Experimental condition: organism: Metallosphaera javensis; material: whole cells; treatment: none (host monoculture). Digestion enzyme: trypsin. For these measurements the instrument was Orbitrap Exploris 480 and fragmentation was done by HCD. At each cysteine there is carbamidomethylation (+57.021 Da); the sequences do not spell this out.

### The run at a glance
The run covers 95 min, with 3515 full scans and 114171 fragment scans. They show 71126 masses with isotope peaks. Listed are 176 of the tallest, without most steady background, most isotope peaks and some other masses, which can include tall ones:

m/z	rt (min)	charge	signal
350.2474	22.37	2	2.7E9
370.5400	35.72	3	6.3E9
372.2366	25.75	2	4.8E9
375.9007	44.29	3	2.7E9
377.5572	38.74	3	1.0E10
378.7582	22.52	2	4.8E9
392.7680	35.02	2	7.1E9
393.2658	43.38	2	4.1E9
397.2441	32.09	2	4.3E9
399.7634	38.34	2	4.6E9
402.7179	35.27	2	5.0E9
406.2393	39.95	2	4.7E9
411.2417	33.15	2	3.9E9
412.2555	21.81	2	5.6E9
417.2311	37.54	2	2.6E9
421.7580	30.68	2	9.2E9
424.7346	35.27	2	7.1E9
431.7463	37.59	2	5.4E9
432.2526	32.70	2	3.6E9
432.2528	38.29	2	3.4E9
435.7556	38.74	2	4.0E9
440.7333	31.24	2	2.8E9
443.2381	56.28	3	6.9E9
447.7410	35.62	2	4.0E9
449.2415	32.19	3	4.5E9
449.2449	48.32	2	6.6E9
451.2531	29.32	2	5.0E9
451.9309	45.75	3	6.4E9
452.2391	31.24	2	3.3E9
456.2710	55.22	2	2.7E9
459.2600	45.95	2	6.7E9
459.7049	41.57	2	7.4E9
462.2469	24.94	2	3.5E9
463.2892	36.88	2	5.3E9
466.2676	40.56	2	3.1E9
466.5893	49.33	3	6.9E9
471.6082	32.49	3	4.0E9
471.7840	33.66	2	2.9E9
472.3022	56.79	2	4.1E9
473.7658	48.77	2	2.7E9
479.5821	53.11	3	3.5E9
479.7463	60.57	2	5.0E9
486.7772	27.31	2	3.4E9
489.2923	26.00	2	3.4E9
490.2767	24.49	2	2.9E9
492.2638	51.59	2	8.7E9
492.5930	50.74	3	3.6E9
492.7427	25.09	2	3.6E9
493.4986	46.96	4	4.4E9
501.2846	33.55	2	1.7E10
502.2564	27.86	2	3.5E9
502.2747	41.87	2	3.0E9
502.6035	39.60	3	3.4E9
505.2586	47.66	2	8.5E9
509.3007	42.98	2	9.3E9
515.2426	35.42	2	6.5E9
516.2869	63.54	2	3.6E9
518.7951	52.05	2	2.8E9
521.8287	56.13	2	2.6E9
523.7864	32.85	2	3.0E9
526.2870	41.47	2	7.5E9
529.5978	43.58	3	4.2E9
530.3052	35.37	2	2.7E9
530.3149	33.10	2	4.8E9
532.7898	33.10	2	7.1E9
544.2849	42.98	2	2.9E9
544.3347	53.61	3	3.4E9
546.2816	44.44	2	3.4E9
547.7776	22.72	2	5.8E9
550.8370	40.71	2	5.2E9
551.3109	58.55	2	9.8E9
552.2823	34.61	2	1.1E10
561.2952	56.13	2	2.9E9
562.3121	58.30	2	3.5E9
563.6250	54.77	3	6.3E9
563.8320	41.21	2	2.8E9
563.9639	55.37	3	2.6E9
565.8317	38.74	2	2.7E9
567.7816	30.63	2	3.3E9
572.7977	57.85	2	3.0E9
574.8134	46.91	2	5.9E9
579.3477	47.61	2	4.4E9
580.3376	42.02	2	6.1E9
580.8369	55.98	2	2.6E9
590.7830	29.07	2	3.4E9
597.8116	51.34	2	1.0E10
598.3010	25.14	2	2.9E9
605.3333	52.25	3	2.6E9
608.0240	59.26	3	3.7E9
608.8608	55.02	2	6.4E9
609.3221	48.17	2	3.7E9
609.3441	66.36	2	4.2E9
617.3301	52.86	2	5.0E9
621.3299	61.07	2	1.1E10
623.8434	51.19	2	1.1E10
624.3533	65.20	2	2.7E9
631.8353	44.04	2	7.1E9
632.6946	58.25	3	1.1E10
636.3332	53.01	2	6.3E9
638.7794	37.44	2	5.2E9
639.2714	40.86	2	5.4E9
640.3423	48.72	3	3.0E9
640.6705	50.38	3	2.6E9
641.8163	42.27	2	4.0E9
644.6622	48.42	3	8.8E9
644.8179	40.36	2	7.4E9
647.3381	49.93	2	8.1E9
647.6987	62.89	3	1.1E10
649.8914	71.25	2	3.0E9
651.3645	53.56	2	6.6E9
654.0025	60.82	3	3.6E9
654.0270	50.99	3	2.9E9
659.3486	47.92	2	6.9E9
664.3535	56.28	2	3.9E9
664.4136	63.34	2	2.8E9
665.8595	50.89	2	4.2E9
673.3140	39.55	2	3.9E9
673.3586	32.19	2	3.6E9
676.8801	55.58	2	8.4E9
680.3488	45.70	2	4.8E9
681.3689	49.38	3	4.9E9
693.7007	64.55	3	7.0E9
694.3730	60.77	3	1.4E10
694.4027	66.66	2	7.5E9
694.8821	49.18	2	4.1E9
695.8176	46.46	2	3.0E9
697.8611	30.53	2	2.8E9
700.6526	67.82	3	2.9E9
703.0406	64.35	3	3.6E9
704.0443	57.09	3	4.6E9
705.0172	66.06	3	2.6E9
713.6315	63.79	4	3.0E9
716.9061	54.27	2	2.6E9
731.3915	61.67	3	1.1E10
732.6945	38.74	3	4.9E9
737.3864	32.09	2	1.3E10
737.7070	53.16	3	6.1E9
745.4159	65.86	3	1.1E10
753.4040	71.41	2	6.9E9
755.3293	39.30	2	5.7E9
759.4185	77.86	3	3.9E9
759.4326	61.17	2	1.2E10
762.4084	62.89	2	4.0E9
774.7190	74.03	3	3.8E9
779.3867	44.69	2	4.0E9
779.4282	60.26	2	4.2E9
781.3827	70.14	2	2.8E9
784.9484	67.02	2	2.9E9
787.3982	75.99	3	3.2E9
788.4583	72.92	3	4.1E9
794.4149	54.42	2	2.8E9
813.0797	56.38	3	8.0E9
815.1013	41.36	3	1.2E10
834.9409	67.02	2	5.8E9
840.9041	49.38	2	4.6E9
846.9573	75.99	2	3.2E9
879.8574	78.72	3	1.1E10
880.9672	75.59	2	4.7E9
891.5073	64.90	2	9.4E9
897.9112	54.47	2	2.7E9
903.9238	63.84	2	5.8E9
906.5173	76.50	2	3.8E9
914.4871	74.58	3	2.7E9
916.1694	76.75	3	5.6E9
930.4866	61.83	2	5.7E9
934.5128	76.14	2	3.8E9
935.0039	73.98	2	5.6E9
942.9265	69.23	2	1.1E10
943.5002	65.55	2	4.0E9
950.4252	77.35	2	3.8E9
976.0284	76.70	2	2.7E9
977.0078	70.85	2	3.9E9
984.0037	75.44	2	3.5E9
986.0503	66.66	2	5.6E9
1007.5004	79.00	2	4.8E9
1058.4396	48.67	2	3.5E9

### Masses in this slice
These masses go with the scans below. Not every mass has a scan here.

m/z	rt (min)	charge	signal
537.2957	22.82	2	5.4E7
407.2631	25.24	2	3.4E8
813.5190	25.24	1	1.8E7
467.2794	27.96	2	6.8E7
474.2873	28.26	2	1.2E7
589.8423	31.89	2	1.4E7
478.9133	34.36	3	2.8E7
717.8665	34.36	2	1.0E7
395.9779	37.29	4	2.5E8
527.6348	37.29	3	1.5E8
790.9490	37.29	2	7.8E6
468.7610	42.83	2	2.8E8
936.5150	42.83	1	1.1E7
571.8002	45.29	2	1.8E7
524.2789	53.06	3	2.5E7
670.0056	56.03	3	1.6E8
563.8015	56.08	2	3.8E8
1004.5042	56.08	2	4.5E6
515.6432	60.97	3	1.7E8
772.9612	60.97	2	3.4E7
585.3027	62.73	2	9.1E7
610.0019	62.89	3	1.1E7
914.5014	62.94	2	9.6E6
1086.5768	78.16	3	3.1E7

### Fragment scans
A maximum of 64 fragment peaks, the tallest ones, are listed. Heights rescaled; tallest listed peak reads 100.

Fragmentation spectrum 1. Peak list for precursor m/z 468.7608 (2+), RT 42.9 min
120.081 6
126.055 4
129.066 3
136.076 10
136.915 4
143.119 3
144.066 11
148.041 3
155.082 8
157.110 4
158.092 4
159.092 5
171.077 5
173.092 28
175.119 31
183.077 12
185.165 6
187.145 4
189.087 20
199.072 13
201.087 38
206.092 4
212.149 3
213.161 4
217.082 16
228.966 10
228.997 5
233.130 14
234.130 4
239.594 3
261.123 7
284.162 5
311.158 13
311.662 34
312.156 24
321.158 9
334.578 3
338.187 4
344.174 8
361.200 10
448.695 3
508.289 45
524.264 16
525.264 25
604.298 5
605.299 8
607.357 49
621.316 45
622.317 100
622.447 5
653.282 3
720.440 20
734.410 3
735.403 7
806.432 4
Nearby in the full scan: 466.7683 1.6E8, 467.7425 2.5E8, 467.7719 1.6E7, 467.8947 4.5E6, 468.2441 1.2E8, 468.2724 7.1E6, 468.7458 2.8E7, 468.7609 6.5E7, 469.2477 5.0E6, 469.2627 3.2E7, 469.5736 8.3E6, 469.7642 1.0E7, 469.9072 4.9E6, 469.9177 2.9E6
Interpreted peaks: 175.119 [y1 +R], 508.289 [y4 +GIY], 607.357 [y5 +V], 720.440 [y6 +L], 217.082 [b2 +DT], 157.110 [y1-H2O], 158.092 [y1-NH3], 321.158 [y2-NH3], 199.072 [b2-H2O], 312.156 [b3-H2O], 189.087 [a2], 136.076 [imm Y]
Possible sequences:
* DTLVGIYR (good, 95%)

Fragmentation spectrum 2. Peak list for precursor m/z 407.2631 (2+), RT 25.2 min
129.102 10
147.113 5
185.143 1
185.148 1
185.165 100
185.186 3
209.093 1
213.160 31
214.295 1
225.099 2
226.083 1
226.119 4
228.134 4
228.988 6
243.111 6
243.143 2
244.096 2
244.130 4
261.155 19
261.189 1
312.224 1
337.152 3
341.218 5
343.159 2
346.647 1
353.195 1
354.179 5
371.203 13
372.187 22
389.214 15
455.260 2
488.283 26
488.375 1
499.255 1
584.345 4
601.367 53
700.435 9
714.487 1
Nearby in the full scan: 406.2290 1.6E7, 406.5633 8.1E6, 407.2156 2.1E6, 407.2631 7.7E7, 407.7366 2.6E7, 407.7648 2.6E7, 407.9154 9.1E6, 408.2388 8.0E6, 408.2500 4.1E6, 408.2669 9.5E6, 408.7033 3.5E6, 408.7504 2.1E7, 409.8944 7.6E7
Interpreted peaks: 147.113 [y1 +K], 261.155 [y2 +N], 389.214 [y3 +Q], 601.367 [y5 +VI], 700.435 [y6 +V], 213.160 [b2 +LV], 312.224 [b3 +V], 129.102 [y1-H2O], 244.130 [y2-NH3], 371.203 [y3-H2O], 372.187 [y3-NH3], 243.143 [y4-NH3++], 584.345 [y5-NH3], 185.165 [a2], 243.111 [int QN], 341.218 [int VIQ], 455.260 [int VIQN]
Possible sequences:
* LVVIQNK (good, 90%)

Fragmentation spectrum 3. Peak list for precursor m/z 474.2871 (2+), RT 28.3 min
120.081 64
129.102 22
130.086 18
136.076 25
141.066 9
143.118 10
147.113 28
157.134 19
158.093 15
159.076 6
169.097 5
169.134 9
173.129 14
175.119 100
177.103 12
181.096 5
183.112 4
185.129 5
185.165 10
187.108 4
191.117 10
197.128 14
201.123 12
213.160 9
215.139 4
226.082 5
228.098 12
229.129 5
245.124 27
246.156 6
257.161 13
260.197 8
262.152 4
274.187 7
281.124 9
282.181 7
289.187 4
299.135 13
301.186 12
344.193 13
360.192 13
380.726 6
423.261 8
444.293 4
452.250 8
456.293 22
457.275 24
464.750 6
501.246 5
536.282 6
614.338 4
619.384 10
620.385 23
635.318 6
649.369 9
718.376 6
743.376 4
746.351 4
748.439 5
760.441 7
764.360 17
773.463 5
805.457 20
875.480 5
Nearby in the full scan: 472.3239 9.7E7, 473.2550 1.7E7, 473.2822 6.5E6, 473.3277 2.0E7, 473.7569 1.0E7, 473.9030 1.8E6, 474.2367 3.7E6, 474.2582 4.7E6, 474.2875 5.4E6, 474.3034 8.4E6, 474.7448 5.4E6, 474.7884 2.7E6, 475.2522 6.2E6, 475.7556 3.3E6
Interpreted peaks: 175.119 [y1 +R], 536.282 [y4 +VFD], 649.369 [y5 +I], 748.439 [y6 +V], 805.457 [y7 +G], 773.463 [b7], 158.093 [y1-NH3], 183.112 [b2-NH3], 282.181 [b3-NH3], 120.081 [imm F]
Possible sequences:
* K[+14.0157]GVIVFDR (good, 90%)

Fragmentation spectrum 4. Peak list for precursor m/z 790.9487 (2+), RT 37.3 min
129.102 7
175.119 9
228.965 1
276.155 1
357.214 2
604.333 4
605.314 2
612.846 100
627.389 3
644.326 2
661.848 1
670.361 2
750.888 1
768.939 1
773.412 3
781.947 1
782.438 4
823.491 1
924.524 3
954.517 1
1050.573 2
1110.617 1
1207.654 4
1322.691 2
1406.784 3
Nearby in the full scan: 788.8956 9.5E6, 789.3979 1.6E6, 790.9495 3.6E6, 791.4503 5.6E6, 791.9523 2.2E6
Interpreted peaks: 175.119 [y1 +R], 627.389 [y5], 612.846 [y10++], 670.361 [y11++ +D], 357.214 [b3 +LKD], 954.517 [b8], 1406.784 [b12], 924.524 [y8-NH3], 1110.617 [y9-NH3], 1207.654 [y10-NH3], 604.333 [y10-NH3++], 1322.691 [y11-NH3], 661.848 [y11-NH3++], 781.947 [prec-H2O++], 782.438 [prec-NH3++]
Possible sequences:
* LKDPWTGRPLLER (good, 90%)

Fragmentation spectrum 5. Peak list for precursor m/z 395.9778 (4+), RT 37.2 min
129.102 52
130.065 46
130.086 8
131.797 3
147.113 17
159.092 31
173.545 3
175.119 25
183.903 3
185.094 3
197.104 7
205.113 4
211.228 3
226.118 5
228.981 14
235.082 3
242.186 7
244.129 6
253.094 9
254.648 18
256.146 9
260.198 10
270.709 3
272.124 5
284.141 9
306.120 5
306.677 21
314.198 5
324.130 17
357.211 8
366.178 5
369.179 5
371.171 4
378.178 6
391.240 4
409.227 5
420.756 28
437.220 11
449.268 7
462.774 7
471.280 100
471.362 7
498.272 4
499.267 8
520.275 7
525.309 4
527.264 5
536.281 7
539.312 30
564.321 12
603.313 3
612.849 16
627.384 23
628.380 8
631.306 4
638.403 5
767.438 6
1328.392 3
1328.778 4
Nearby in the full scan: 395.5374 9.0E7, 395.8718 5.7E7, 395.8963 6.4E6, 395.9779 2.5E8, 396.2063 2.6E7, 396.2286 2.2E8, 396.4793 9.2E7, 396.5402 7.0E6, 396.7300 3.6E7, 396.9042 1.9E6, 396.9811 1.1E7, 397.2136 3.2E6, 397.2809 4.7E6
The same neutral mass as scan 4, at another charge and at about the same time. Shared peaks include scan 4's b3, y1, y5 and y10++.
Interpreted peaks: 175.119 [y1 +R], 627.384 [y5], 314.198 [y5++], 420.756 [y7++ +GR], 471.280 [y8++ +T], 564.321 [y9++ +W], 612.849 [y10++ +P], 242.186 [b2 +LK], 357.211 [b3 +D], 462.774 [y8-NH3++], 527.264 [int KDPW], 159.092 [imm W]
Possible sequences:
* LKDPWTGRPLLER (firm, 99%)

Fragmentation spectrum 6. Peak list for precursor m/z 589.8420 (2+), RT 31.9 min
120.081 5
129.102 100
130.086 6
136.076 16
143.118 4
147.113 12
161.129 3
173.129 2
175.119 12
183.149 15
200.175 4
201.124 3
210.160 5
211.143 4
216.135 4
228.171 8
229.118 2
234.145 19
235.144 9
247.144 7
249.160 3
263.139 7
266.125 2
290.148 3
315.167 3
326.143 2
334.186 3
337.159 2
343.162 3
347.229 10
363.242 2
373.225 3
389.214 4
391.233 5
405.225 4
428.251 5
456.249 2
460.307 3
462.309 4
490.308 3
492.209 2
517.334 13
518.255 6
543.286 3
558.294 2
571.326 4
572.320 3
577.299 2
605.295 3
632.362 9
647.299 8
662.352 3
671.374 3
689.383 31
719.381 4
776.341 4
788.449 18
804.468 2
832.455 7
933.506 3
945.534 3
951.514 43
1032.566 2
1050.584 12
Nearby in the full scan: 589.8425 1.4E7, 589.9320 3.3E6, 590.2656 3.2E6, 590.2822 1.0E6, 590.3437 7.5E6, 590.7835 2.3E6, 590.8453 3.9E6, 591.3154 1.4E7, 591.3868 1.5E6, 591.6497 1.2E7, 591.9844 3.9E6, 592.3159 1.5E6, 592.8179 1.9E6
Interpreted peaks: 147.113 [y1 +K], 234.145 [y2 +S], 347.229 [y3 +L], 517.334 [y5 +GI], 632.362 [y6 +N[+0.9840]], 689.383 [y7 +G], 788.449 [y8 +V], 951.514 [y9 +Y], 1050.584 [y10 +V], 228.171 [b2 +KV], 391.233 [b3 +Y], 662.352 [b6 +VGN[+0.9840]], 832.455 [b8 +GI], 945.534 [b9 +L], 1032.566 [b10 +S], 129.102 [y1-H2O], 130.086 [y1-NH3], 216.135 [y2-H2O], 671.374 [y7-H2O], 933.506 [y9-H2O], 210.160 [b2-H2O], 211.143 [b2-NH3], 373.225 [b3-H2O], 200.175 [a2], 363.242 [a3], 173.129 [int LS-CO], 201.124 [int LS], 235.144 [int VY-CO], 263.139 [int VY], 343.162 [int GN[+0.9840]GI], 136.076 [imm Y]
Possible sequences:
* KVYVGN[+0.9840]GILSK (firm, 99%)

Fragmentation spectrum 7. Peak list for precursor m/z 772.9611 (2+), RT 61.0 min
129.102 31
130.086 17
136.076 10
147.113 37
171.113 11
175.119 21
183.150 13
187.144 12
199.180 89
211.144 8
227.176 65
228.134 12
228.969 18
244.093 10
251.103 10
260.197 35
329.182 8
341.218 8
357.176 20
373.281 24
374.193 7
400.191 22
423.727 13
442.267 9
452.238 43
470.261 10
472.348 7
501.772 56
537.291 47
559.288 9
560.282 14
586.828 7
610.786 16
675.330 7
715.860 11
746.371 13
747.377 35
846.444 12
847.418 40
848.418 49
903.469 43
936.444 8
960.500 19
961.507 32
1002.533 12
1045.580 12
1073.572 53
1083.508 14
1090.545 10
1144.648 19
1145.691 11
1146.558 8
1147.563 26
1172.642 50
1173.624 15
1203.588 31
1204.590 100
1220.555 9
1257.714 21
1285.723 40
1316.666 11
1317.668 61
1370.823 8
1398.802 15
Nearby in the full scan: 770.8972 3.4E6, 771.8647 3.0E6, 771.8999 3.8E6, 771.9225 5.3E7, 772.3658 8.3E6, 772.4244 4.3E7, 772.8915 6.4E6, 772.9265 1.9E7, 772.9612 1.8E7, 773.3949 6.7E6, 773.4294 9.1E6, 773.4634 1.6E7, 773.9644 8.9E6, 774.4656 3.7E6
Interpreted peaks: 147.113 [y1 +K], 260.197 [y2 +L], 373.281 [y3 +L], 472.348 [y4 +V], 400.191 [b4], 747.377 [b7 +YAI], 374.193 [b7++], 846.444 [b8 +V], 423.727 [b8++], 903.469 [b9 +G], 452.238 [b9++], 1002.533 [b10 +V], 501.772 [b10++], 1073.572 [b11 +A], 537.291 [b11++], 1172.642 [b12 +V], 586.828 [b12++], 1285.723 [b13 +L], 1398.802 [b14 +L], 129.102 [y1-H2O], 130.086 [y1-NH3], 1045.580 [a11], 1144.648 [a12], 1370.823 [a14], 228.134 [int GVA], 244.093 [int AGD], 341.218 [int AIVG], 136.076 [imm Y]
Possible sequences:
* RAGDYAIVGVAVLLK (firm, 99%)
Another precursor seems to contribute: LLLGGEITAEELER [z=2] - 175.119 [y1], 227.176 [b2], 675.330 [y5], 746.371 [y6], 847.418 [y7], 960.500 [y8], 1146.558 [y10], 1203.588 [y11], 1316.666 [y12]

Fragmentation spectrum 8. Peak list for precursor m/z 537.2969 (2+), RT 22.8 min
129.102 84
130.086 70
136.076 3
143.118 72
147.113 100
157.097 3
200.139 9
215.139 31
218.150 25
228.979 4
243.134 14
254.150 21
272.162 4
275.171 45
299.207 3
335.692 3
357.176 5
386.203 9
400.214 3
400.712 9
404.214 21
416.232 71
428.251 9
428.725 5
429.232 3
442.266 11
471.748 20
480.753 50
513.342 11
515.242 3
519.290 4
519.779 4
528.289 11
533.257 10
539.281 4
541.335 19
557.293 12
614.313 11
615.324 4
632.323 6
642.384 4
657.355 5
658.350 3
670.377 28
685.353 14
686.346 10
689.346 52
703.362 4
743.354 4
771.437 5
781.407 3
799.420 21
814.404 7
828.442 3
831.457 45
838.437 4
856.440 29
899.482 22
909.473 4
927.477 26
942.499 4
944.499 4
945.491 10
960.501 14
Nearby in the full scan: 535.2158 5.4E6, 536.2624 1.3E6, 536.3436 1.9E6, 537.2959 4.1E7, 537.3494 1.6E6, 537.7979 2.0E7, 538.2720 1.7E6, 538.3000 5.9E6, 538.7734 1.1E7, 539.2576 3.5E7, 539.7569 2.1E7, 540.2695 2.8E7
Interpreted peaks: 147.113 [y1 +K], 218.150 [y2 +A], 275.171 [y3 +G], 404.214 [y4 +E], 533.257 [y5 +E], 703.362 [y7 +GI], 831.457 [y8 +K], 416.232 [y8++], 960.501 [y9 +E], 480.753 [y9++], 243.134 [b2 +IE], 428.251 [b4 +KG], 541.335 [b5 +I], 670.377 [b6 +E], 335.692 [b6++], 799.420 [b7 +E], 400.214 [b7++], 856.440 [b8 +G], 428.725 [b8++], 927.477 [b9 +A], 129.102 [y1-H2O], 130.086 [y1-NH3], 200.139 [y2-H2O], 386.203 [y4-H2O], 515.242 [y5-H2O], 685.353 [y7-H2O], 471.748 [y9-H2O++], 781.407 [b7-H2O], 838.437 [b8-H2O], 909.473 [b9-H2O], 215.139 [a2], 513.342 [a5], 642.384 [a6], 828.442 [a8], 899.482 [a9], 528.289 [prec-H2O++], 299.207 [int KGI]
Possible sequences:
* IEKGIEEGAK (firm, 99%)

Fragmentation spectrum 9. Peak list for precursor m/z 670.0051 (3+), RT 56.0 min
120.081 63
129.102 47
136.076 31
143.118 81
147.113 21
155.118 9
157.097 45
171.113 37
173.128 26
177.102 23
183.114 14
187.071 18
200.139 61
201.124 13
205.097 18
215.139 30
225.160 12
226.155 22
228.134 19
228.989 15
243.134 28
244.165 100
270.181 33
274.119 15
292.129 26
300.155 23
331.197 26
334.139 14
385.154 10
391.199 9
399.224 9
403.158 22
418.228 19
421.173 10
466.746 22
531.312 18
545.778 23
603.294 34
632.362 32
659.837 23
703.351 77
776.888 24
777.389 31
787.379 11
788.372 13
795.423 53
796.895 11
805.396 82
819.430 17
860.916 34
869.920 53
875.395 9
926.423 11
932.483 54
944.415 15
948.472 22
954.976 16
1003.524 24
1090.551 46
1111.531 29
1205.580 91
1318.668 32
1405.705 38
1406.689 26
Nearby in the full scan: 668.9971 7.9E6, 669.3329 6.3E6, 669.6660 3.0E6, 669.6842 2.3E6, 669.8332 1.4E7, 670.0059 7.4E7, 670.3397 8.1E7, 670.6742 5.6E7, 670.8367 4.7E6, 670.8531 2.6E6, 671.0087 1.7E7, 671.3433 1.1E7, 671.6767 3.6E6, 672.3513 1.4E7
Interpreted peaks: 147.113 [y1 +K], 244.165 [y2 +P], 331.197 [y3 +S], 418.228 [y4 +S], 531.312 [y5 +L], 632.362 [y6 +T], 795.423 [y7 +Y], 932.483 [y8 +H], 466.746 [y8++], 1003.524 [y9 +A], 1090.551 [y10 +S], 545.778 [y10++], 1205.580 [y11 +D], 603.294 [y11++], 1318.668 [y12 +I], 659.837 [y12++], 1405.705 [y13 +S], 703.351 [y13++], 776.888 [y14++ +F], 805.396 [y15++ +G], 869.920 [y16++ +E], 954.976 [y18++ +GI], 157.097 [b2 +VG], 270.181 [b3 +I], 399.224 [b4 +E], 226.155 [y2-H2O], 860.916 [y16-H2O++], 129.102 [a2], 143.118 [int GI-CO], 171.113 [int GI], 173.128 [int SI-CO], 177.102 [int GF-CO], 183.114 [int SI-H2O], 187.071 [int EG], 201.124 [int SI], 205.097 [int GF], 215.139 [int TL], 243.134 [int IE], 274.119 [int GFS-H2O], 292.129 [int GFS], 300.155 [int GIE], 334.139 [int EGF], 421.173 [int EGFS], 120.081 [imm F], 136.076 [imm Y], 777.389 [y14++ iso1]
Possible sequences:
* VGIEGFSIDSAHYTLSSPK (firm, 99%)

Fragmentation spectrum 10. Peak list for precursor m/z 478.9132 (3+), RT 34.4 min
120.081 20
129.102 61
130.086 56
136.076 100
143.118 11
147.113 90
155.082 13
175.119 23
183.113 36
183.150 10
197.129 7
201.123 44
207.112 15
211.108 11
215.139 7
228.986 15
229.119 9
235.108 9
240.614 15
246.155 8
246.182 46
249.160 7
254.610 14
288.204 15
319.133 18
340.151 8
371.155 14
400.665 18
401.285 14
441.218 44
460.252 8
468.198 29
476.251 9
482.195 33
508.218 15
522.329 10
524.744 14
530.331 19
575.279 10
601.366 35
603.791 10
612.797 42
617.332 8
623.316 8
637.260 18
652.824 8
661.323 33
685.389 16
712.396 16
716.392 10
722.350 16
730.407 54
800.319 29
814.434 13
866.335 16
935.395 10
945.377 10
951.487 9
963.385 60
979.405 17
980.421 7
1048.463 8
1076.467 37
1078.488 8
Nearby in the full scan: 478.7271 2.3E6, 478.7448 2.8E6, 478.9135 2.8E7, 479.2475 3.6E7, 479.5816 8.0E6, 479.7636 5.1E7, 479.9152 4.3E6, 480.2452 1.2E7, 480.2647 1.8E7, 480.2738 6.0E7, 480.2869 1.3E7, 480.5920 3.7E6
Interpreted peaks: 147.113 [y1 +K], 246.182 [y2 +V], 522.329 [y4 +YI], 685.389 [y5 +Y], 814.434 [y6 +E], 951.487 [y7 +H], 476.251 [y7++], 612.797 [y10++ +GTD], 661.323 [y11++ +P], 441.218 [y11+++], 1076.467 [b9], 129.102 [y1-H2O], 130.086 [y1-NH3], 575.279 [y9-H2O++], 603.791 [y10-H2O++], 183.150 [a2], 371.155 [int PGTD], 508.218 [int PGTDH], 637.260 [int PGTDHE], 136.076 [imm Y]
Possible sequences:
* IPGTDHEYYIVK (firm, 99%)

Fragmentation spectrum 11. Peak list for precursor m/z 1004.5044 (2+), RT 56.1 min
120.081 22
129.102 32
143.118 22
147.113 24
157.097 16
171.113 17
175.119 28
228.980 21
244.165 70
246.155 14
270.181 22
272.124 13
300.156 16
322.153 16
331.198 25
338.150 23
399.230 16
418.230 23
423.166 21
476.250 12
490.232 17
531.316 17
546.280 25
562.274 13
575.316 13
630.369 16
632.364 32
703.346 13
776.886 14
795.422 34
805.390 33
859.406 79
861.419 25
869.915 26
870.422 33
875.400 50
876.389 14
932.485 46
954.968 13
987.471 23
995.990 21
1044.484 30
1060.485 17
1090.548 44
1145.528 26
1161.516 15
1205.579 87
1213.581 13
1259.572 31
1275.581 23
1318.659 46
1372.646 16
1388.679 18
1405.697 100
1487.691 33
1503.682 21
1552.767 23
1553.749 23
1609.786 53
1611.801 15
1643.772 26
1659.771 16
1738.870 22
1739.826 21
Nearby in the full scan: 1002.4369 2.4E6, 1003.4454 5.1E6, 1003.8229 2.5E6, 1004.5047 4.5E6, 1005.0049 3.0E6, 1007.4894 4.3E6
Same neutral mass as scan 9, in a different charge state and at about the same time. Shared peaks include scan 9's y11, y12, y13, y13++, y14++, y15++, y16++ and y18++.
Interpreted peaks: 147.113 [y1 +K], 244.165 [y2 +P], 331.198 [y3 +S], 418.230 [y4 +S], 531.316 [y5 +L], 632.364 [y6 +T], 795.422 [y7 +Y], 932.485 [y8 +H], 1090.548 [y10 +SA], 1205.579 [y11 +D], 1318.659 [y12 +I], 1405.697 [y13 +S], 703.346 [y13++], 1552.767 [y14 +F], 776.886 [y14++], 1609.786 [y15 +G], 805.390 [y15++], 869.915 [y16++ +E], 954.968 [y18++ +GI], 157.097 [b2 +VG], 270.181 [b3 +I], 399.230 [b4 +E], 1213.581 [b12], 1388.679 [y13-NH3], 987.471 [b10-H2O], 129.102 [a2], 995.990 [prec-NH3++], 143.118 [int GI-CO], 171.113 [int GI], 272.124 [int SSP], 300.156 [int GIE], 120.081 [imm F], 870.422 [y16++ iso1]
Possible sequences:
* VGIEGFSIDSAHYTLSSPK (firm, 99%)

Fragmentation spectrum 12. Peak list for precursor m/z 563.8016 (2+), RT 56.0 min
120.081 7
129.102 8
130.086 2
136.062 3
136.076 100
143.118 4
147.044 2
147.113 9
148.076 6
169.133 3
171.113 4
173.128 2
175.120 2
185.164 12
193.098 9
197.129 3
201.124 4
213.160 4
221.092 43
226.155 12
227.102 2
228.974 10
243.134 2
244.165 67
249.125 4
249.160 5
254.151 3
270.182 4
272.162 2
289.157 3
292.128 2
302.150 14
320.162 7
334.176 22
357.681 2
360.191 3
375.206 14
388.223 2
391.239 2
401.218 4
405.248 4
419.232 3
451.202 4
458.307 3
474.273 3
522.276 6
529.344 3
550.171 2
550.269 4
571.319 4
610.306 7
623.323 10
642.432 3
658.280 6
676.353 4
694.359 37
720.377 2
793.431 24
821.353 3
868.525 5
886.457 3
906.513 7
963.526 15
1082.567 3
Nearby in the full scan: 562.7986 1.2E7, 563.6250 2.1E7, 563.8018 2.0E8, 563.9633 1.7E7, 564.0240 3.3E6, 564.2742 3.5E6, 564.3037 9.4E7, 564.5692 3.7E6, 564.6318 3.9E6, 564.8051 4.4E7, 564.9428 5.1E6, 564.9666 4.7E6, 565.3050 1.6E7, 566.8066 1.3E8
Interpreted peaks: 147.113 [y1 +K], 244.165 [y2 +P], 375.206 [y3 +M], 522.276 [y4 +F], 623.323 [y5 +T], 694.359 [y6 +A], 793.431 [y7 +V], 906.513 [y8 +L], 963.526 [y9 +G], 221.092 [b2 +YG], 334.176 [b3 +L], 129.102 [y1-H2O], 130.086 [y1-NH3], 226.155 [y2-H2O], 676.353 [y6-H2O], 193.098 [a2], 143.118 [int GL-CO], 171.113 [int GL], 185.164 [int LV-CO], 213.160 [int LV], 249.125 [int TF], 254.151 [int VAT-H2O], 270.182 [int GLV], 272.162 [int VAT], 302.150 [int ATF-H2O], 320.162 [int ATF], 419.232 [int VATF], 451.202 [int ATFM], 120.081 [imm F], 136.076 [imm Y]
Possible sequences:
* YGLVATFMPK (firm, 99%)

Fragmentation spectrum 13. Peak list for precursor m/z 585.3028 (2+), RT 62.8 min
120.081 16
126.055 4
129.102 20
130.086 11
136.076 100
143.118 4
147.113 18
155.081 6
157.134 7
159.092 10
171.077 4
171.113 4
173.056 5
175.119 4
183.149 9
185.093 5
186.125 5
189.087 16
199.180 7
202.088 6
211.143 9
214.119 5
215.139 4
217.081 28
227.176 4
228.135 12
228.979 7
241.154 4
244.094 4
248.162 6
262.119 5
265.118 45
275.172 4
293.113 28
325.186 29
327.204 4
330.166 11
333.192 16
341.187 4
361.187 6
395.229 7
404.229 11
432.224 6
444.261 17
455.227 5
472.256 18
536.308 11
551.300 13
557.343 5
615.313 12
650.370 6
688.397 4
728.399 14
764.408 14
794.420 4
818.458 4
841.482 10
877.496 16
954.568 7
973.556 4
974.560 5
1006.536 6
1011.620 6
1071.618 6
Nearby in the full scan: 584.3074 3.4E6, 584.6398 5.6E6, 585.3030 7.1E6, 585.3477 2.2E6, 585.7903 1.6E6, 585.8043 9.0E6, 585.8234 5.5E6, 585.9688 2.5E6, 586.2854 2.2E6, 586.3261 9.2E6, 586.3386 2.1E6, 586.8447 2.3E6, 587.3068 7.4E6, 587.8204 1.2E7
Interpreted peaks: 147.113 [y1 +K], 333.192 [y2 +W], 404.229 [y3 +A], 551.300 [y4 +F], 650.370 [y5 +V], 764.408 [y6 +N], 877.496 [y7 +I], 1006.536 [y8 +E], 293.113 [b2 +YE], 129.102 [y1-H2O], 130.086 [y1-NH3], 265.118 [a2], 186.125 [int NV-CO], 214.119 [int NV], 228.135 [int IN], 327.204 [int INV], 361.187 [int NVF], 432.224 [int NVFA], 120.081 [imm F], 136.076 [imm Y], 159.092 [imm W]
Possible sequences:
* YEINVFAWK (firm, 99%)
Another precursor seems to contribute: SELLLGYFTK [z=2] - 217.081 [b2], 248.162 [y2], 330.166 [b3], 395.229 [y3], 615.313 [y5], 728.399 [y6], 841.482 [y7], 954.568 [y8]

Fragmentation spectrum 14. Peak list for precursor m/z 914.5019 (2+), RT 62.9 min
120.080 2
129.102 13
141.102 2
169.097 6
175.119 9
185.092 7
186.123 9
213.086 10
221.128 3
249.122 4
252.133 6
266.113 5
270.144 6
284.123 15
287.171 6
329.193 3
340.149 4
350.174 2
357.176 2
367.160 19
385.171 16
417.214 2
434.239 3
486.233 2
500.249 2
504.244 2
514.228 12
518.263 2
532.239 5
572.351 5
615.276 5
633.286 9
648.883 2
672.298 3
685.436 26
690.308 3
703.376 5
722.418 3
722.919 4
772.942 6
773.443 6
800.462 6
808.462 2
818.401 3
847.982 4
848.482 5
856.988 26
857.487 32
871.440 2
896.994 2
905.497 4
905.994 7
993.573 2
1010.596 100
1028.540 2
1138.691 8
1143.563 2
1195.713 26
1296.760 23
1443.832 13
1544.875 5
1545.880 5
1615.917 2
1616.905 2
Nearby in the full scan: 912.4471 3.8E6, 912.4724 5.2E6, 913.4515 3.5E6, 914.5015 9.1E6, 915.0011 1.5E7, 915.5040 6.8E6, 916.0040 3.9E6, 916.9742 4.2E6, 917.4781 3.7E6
Interpreted peaks: 175.119 [y1 +R], 572.351 [y6], 685.436 [y7 +L], 800.462 [y8 +D], 1010.596 [y10 +PI], 1138.691 [y11 +K], 1195.713 [y12 +G], 1296.760 [y13 +T], 648.883 [y13++], 1443.832 [y14 +F], 722.418 [y14++], 1544.875 [y15 +T], 772.942 [y15++], 1615.917 [y16 +A], 808.462 [y16++], 856.988 [y17++ +P], 213.086 [b2 +DP], 284.123 [b3 +A], 385.171 [b4 +T], 532.239 [b5 +F], 633.286 [b6 +T], 690.308 [b7 +G], 818.401 [b8 +K], 1028.540 [b10 +PI], 1143.563 [b11 +D], 993.573 [y10-NH3], 847.982 [y17-H2O++], 266.113 [b3-H2O], 367.160 [b4-H2O], 514.228 [b5-H2O], 615.276 [b6-H2O], 672.298 [b7-H2O], 185.092 [a2], 357.176 [a4], 504.244 [a5], 905.497 [prec-H2O++], 905.994 [prec-NH3++], 141.102 [int PA-CO], 169.097 [int PA], 186.123 [int GK], 221.128 [int TF-CO], 249.122 [int TF], 252.133 [int PAT-H2O], 270.144 [int PAT], 287.171 [int TGK], 417.214 [int PATF], 434.239 [int FTGK], 518.263 [int PATFT], 120.080 [imm F], 722.919 [y14++ iso1], 773.443 [y15++ iso1], 848.482 [y17-H2O++ iso1], 857.487 [y17++ iso1], 1545.880 [y15 iso1]
Possible sequences:
* DPATFTGKPIDLGGLAVR (firm, 99%)

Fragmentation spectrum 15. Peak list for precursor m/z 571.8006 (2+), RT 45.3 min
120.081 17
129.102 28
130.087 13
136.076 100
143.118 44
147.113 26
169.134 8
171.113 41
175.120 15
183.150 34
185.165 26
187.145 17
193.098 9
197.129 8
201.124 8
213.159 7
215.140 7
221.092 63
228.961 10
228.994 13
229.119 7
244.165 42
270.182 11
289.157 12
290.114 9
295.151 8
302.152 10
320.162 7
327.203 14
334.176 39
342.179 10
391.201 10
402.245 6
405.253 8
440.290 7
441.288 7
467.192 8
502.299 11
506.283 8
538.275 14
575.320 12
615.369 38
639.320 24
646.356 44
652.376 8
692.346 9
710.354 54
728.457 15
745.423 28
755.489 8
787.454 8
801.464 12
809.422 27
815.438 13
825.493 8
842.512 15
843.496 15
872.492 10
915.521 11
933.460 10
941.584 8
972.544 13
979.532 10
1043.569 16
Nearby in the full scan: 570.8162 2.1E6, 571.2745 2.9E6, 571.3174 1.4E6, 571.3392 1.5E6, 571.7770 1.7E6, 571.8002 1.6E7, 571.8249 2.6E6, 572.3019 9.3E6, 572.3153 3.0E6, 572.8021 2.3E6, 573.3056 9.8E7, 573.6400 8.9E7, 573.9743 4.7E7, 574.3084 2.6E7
Relative to scan 12, the neutral mass is about 16.00 Da heavier. Shared peaks include that scan's b2, b3, y1 and y2. Moved by the same mass: scan 12's y3 to 391.201, y4 to 538.275, y5 to 639.320, y6 to 710.354, y7 to 809.422.
Interpreted peaks: 147.113 [y1 +K], 244.165 [y2 +P], 391.201 [y3 +M[+15.9949]], 538.275 [y4 +F], 639.320 [y5 +T], 320.162 [y5++], 710.354 [y6 +A], 809.422 [y7 +V], 979.532 [y9 +GL], 221.092 [b2 +YG], 334.176 [b3 +L], 129.102 [y1-H2O], 130.087 [y1-NH3], 327.203 [y3-CH4SO], 575.320 [y5-CH4SO], 646.356 [y6-CH4SO], 692.346 [y6-H2O], 745.423 [y7-CH4SO], 193.098 [a2], 143.118 [int GL-CO], 171.113 [int GL], 185.165 [int LV-CO], 213.159 [int LV], 270.182 [int GLV], 467.192 [int ATFM[+15.9949]], 120.081 [imm F], 136.076 [imm Y]
Possible sequences:
* YGLVATFM[+15.9949]PK (firm, 99%)

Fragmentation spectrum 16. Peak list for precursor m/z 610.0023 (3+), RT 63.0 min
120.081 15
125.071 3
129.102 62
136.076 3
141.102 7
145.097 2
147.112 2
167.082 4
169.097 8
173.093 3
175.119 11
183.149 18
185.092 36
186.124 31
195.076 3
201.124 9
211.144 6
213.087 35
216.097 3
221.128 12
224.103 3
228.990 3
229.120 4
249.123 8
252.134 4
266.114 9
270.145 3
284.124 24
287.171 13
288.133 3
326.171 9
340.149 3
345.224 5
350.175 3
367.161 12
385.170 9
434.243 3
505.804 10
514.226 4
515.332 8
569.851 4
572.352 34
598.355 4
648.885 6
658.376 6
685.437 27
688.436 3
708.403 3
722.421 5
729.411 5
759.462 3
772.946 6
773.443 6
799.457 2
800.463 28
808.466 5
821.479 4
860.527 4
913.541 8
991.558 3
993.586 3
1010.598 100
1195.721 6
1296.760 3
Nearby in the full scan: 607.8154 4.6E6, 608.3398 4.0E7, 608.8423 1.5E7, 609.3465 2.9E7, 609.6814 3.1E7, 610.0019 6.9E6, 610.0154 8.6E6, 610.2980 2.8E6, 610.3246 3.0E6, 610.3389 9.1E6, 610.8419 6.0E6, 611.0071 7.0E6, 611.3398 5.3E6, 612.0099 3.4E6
Same neutral mass as scan 14, in a different charge state and at about the same time. Recurring here: that scan's y8, y10, y12, y13, y13++, y14++, y15++ and y16++.
Interpreted peaks: 175.119 [y1 +R], 345.224 [y3 +AV], 515.332 [y5 +GL], 572.352 [y6 +G], 685.437 [y7 +L], 800.463 [y8 +D], 913.541 [y9 +I], 1010.598 [y10 +P], 505.804 [y10++], 569.851 [y11++ +K], 1195.721 [y12 +G], 598.355 [y12++], 1296.760 [y13 +T], 648.885 [y13++], 722.421 [y14++ +F], 772.946 [y15++ +T], 808.466 [y16++ +A], 213.087 [b2 +DP], 284.124 [b3 +A], 385.170 [b4 +T], 799.457 [y16-H2O++], 195.076 [b2-H2O], 266.114 [b3-H2O], 367.161 [b4-H2O], 514.226 [b5-H2O], 185.092 [a2], 141.102 [int PA-CO], 145.097 [int AT-CO], 169.097 [int PA], 173.093 [int AT], 183.149 [int PI-CO], 186.124 [int GK], 201.124 [int ID-CO], 211.144 [int PI], 221.128 [int TF-CO], 229.120 [int ID], 249.123 [int TF], 252.134 [int PAT-H2O], 270.145 [int PAT], 287.171 [int TGK], 326.171 [int PID], 434.243 [int FTGK], 120.081 [imm F], 773.443 [y15++ iso1]
Possible sequences:
* DPATFTGKPIDLGGLAVR (firm, 99%)

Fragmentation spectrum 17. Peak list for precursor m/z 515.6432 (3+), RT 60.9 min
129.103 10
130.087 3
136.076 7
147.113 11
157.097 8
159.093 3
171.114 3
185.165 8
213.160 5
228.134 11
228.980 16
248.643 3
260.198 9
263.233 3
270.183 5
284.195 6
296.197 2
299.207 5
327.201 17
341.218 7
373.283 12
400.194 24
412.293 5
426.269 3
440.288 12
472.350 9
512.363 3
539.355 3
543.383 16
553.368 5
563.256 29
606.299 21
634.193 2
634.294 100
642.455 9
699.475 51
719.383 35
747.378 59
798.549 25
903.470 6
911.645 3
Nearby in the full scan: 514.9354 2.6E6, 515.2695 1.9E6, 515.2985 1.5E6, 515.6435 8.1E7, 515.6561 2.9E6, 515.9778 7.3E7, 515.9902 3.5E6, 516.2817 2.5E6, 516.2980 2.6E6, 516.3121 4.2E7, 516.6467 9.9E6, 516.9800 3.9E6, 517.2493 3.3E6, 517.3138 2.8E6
The same neutral mass as scan 7, at another charge and at about the same time. Recurring here: scan 7's b4, b7, b9, y1, y2, y3 and y4.
Interpreted peaks: 147.113 [y1 +K], 260.198 [y2 +L], 373.283 [y3 +L], 472.350 [y4 +V], 543.383 [y5 +A], 642.455 [y6 +V], 699.475 [y7 +G], 798.549 [y8 +V], 911.645 [y9 +I], 400.194 [b4], 563.256 [b5 +Y], 634.294 [b6 +A], 747.378 [b7 +I], 903.470 [b9 +VG], 129.103 [y1-H2O], 130.087 [y1-NH3], 606.299 [a6], 719.383 [a7], 157.097 [int VG], 171.114 [int VA], 185.165 [int IV-CO], 213.160 [int IV], 228.134 [int GVA], 270.183 [int IVG], 284.195 [int AIV], 327.201 [int VGVA], 341.218 [int AIVG], 136.076 [imm Y]
Possible sequences:
* RAGDYAIVGVAVLLK (firm, 99%)

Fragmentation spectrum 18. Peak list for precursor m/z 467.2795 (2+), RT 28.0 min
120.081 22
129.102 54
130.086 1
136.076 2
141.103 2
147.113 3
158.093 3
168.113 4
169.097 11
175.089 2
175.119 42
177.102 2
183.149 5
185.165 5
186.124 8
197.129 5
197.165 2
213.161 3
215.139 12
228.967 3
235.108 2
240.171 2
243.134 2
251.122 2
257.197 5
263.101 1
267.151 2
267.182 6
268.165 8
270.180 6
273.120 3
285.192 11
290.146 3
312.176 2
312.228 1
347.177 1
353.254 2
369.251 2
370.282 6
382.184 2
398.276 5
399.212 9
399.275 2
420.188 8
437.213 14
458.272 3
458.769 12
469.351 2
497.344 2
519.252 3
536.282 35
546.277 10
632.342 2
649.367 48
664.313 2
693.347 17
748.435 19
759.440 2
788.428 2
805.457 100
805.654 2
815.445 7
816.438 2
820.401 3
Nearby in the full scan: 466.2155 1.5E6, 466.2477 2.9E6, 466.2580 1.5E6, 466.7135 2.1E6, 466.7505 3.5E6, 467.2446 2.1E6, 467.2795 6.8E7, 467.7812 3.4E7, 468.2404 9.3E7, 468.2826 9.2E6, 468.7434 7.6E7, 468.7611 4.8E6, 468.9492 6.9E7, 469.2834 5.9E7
Relative to scan 3, the neutral mass is about 14.02 Da lighter. The peaks in common include scan 3's y1, y4, y5, y6 and y7. Moved by the same mass: scan 3's b7 to 759.440.
Interpreted peaks: 175.119 [y1 +R], 290.146 [y2 +D], 437.213 [y3 +F], 536.282 [y4 +V], 649.367 [y5 +I], 748.435 [y6 +V], 805.457 [y7 +G], 186.124 [b2 +KG], 285.192 [b3 +V], 398.276 [b4 +I], 497.344 [b5 +V], 759.440 [b7 +FD], 158.093 [y1-NH3], 273.120 [y2-NH3], 420.188 [y3-NH3], 519.252 [y4-NH3], 632.342 [y5-NH3], 788.428 [y7-NH3], 168.113 [b2-H2O], 169.097 [b2-NH3], 267.182 [b3-H2O], 268.165 [b3-NH3], 240.171 [b5-H2O++], 257.197 [a3], 370.282 [a4], 469.351 [a5], 458.272 [prec-H2O++], 458.769 [prec-NH3++], 185.165 [int VI-CO], 213.161 [int VI], 235.108 [int FD-CO], 263.101 [int FD], 270.180 [int GVI], 312.228 [int VIV], 369.251 [int GVIV], 120.081 [imm F]
Possible sequences:
* KGVIVFDR (firm, 99%)

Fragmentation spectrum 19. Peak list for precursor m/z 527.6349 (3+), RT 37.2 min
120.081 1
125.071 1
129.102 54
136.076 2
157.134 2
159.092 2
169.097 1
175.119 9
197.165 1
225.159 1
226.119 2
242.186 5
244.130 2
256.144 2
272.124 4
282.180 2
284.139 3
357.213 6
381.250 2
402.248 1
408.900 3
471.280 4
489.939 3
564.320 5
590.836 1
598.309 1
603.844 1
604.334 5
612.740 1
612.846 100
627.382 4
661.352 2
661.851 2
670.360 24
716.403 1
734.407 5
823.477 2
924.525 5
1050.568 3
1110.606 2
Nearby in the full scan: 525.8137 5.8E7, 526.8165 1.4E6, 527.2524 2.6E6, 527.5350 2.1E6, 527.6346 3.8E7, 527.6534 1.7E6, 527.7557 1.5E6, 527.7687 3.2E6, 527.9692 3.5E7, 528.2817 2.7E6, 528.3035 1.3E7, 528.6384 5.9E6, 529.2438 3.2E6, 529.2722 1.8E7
The same neutral mass as scan 4, at another charge and at about the same time. Shared peaks include scan 4's b3, y1, y5, y10++ and y11++.
Interpreted peaks: 175.119 [y1 +R], 627.382 [y5], 471.280 [y8++ +TGR], 564.320 [y9++ +W], 612.846 [y10++ +P], 408.900 [y10+++], 670.360 [y11++ +D], 734.407 [y12++ +K], 489.939 [y12+++], 242.186 [b2 +LK], 357.213 [b3 +D], 823.477 [y7-NH3], 924.525 [y8-NH3], 1110.606 [y9-NH3], 603.844 [y10-H2O++], 604.334 [y10-NH3++], 661.352 [y11-H2O++], 661.851 [y11-NH3++], 225.159 [b2-NH3], 244.130 [int KD], 256.144 [int PW-CO], 284.139 [int PW], 598.309 [int PWTGR], 159.092 [imm W]
Possible sequences:
* LKDPWTGRPLLER (firm, 99%)

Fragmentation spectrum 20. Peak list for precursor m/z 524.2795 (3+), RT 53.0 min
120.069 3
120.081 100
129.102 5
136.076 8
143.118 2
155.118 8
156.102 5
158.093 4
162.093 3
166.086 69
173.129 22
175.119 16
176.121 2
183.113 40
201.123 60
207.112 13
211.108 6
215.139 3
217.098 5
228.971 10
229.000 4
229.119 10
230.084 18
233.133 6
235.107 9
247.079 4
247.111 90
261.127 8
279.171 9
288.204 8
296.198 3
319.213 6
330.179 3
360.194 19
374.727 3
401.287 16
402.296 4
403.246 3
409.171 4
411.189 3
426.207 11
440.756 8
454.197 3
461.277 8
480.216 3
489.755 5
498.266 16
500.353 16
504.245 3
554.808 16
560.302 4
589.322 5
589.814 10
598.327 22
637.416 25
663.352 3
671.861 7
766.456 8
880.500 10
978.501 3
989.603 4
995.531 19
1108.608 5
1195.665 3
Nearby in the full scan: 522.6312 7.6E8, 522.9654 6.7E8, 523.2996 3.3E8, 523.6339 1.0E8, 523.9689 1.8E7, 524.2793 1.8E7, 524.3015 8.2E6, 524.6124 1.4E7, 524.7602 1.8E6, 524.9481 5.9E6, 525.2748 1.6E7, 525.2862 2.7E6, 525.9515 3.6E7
Interpreted peaks: 175.119 [y1 +R], 288.204 [y2 +L], 401.287 [y3 +L], 500.353 [y4 +V], 637.416 [y5 +H], 319.213 [y5++], 766.456 [y6 +E], 880.500 [y7 +N], 440.756 [y7++], 995.531 [y8 +D], 498.266 [y8++], 1108.608 [y9 +L], 554.808 [y9++], 598.327 [y10++ +S], 671.861 [y11++ +F], 229.119 [b2 +EV], 158.093 [y1-NH3], 374.727 [y6-H2O++], 978.501 [y8-NH3], 489.755 [y8-NH3++], 589.322 [y10-H2O++], 589.814 [y10-NH3++], 663.352 [y11-NH3++], 211.108 [b2-H2O], 201.123 [a2], 207.112 [int FS-CO], 217.098 [int FS-H2O], 235.107 [int FS], 120.081 [imm F], 176.121 [y1 iso1]
Possible sequences:
* EVFSLDNEHVLLR (firm, 99%)

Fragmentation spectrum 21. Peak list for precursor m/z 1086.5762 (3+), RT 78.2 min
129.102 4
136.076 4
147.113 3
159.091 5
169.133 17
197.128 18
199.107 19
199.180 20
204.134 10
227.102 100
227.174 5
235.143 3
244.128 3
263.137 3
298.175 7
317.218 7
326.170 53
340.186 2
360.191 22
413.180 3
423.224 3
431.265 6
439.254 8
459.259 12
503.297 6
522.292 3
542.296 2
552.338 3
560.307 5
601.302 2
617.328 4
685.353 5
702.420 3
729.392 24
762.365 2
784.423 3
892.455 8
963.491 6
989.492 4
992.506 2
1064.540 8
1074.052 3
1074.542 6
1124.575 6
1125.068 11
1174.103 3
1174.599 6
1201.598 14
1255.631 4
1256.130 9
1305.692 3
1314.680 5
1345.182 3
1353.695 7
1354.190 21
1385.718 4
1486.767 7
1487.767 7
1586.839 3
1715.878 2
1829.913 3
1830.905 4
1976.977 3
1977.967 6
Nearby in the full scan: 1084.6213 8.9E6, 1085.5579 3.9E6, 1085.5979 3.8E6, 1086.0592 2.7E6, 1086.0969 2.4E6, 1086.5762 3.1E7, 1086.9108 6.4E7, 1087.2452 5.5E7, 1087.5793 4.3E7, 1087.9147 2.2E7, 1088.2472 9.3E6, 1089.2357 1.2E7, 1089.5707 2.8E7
Interpreted peaks: 147.113 [y1 +K], 204.134 [y2 +G], 317.218 [y3 +L], 503.297 [y4 +W], 729.392 [y6 +PE], 892.455 [y7 +Y], 963.491 [y8 +A], 1064.540 [y9 +T], 1201.598 [y10 +H], 601.302 [y10++], 1314.680 [y11 +I], 1385.718 [y12 +A], 1486.767 [y13 +T], 1829.913 [y16 +DEV], 1976.977 [y17 +F], 1074.052 [y19++ +GL], 1124.575 [y20++ +T], 1174.103 [y21++ +V], 1255.631 [y22++ +Y], 1353.695 [y24++ +PV], 227.174 [b2 +LI], 552.338 [b5 +PEV], 129.102 [y1-H2O], 784.423 [y14-H2O++], 1345.182 [y24-NH3++], 199.180 [a2], 326.170 [int PEV], 340.186 [int IPE], 360.191 [int PVY], 413.180 [int PEW], 423.224 [int PEVP], 439.254 [int IPEV], 459.259 [int VPVY], 522.292 [int PEVPV], 560.307 [int PVYVT], 617.328 [int PVYVTG], 685.353 [int PEVPVY], 136.076 [imm Y], 159.091 [imm W], 1125.068 [y20++ iso1], 1174.599 [y21++ iso1], 1256.130 [y22++ iso1], 1354.190 [y24++ iso1], 1487.767 [y13 iso1], 1830.905 [y16 iso1], 1977.967 [y17 iso1]
Possible sequences:
* LIPEVPVYVTGLFDEVTAIHTAYPEWLGK (firm, 99%)

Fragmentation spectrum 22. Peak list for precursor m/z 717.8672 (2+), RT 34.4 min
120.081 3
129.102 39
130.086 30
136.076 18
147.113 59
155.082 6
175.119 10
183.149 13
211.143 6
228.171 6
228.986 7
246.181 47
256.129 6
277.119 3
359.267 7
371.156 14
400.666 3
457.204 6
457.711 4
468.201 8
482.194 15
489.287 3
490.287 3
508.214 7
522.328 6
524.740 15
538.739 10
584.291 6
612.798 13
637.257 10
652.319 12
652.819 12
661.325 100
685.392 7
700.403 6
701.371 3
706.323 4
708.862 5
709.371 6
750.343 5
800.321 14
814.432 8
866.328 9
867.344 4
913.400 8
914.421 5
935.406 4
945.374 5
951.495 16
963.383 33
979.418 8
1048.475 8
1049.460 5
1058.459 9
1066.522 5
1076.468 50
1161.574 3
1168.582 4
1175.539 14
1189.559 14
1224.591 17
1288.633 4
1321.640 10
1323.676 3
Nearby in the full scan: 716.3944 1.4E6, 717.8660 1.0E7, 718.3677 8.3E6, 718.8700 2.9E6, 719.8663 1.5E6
Same neutral mass as scan 10, at another charge and at about the same time. The peaks in common include that scan's y1, y2, y4, y5, y6, y7, y10++ and y11++.
Interpreted peaks: 147.113 [y1 +K], 246.181 [y2 +V], 359.267 [y3 +I], 522.328 [y4 +Y], 685.392 [y5 +Y], 814.432 [y6 +E], 951.495 [y7 +H], 1066.522 [y8 +D], 584.291 [y9++ +T], 1224.591 [y10 +G], 612.798 [y10++], 1321.640 [y11 +P], 661.325 [y11++], 211.143 [b2 +IP], 750.343 [b7], 913.400 [b8 +Y], 457.204 [b8++], 1076.468 [b9 +Y], 538.739 [b9++], 1189.559 [b10 +I], 1288.633 [b11 +V], 129.102 [y1-H2O], 130.086 [y1-NH3], 228.171 [y2-H2O], 652.319 [y11-H2O++], 652.819 [y11-NH3++], 1058.459 [b9-H2O], 183.149 [a2], 1048.475 [a9], 708.862 [prec-H2O++], 155.082 [int PG], 256.129 [int PGT], 371.156 [int PGTD], 508.214 [int PGTDH], 637.257 [int PGTDHE], 136.076 [imm Y]
Possible sequences:
* IPGTDHEYYIVK (firm, 99%)

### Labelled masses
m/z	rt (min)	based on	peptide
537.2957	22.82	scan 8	IEKGIEEGAK
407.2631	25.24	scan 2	LVVIQNK
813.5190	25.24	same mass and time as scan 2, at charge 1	LVVIQNK
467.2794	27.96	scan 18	KGVIVFDR
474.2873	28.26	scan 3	K[+14.0157]GVIVFDR
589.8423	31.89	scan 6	KVYVGN[+0.9840]GILSK
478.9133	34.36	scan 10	IPGTDHEYYIVK
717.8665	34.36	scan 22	IPGTDHEYYIVK
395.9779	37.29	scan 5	LKDPWTGRPLLER
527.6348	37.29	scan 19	LKDPWTGRPLLER
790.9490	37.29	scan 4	LKDPWTGRPLLER
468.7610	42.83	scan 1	DTLVGIYR
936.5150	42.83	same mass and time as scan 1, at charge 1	DTLVGIYR
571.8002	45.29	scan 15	YGLVATFM[+15.9949]PK
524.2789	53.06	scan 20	EVFSLDNEHVLLR
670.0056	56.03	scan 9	VGIEGFSIDSAHYTLSSPK
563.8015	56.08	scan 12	YGLVATFMPK
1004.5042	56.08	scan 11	VGIEGFSIDSAHYTLSSPK
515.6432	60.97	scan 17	RAGDYAIVGVAVLLK
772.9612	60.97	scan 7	RAGDYAIVGVAVLLK
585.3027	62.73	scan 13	YEINVFAWK
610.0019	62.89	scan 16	DPATFTGKPIDLGGLAVR
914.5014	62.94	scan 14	DPATFTGKPIDLGGLAVR
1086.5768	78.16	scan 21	LIPEVPVYVTGLFDEVTAIHTAYPEWLGK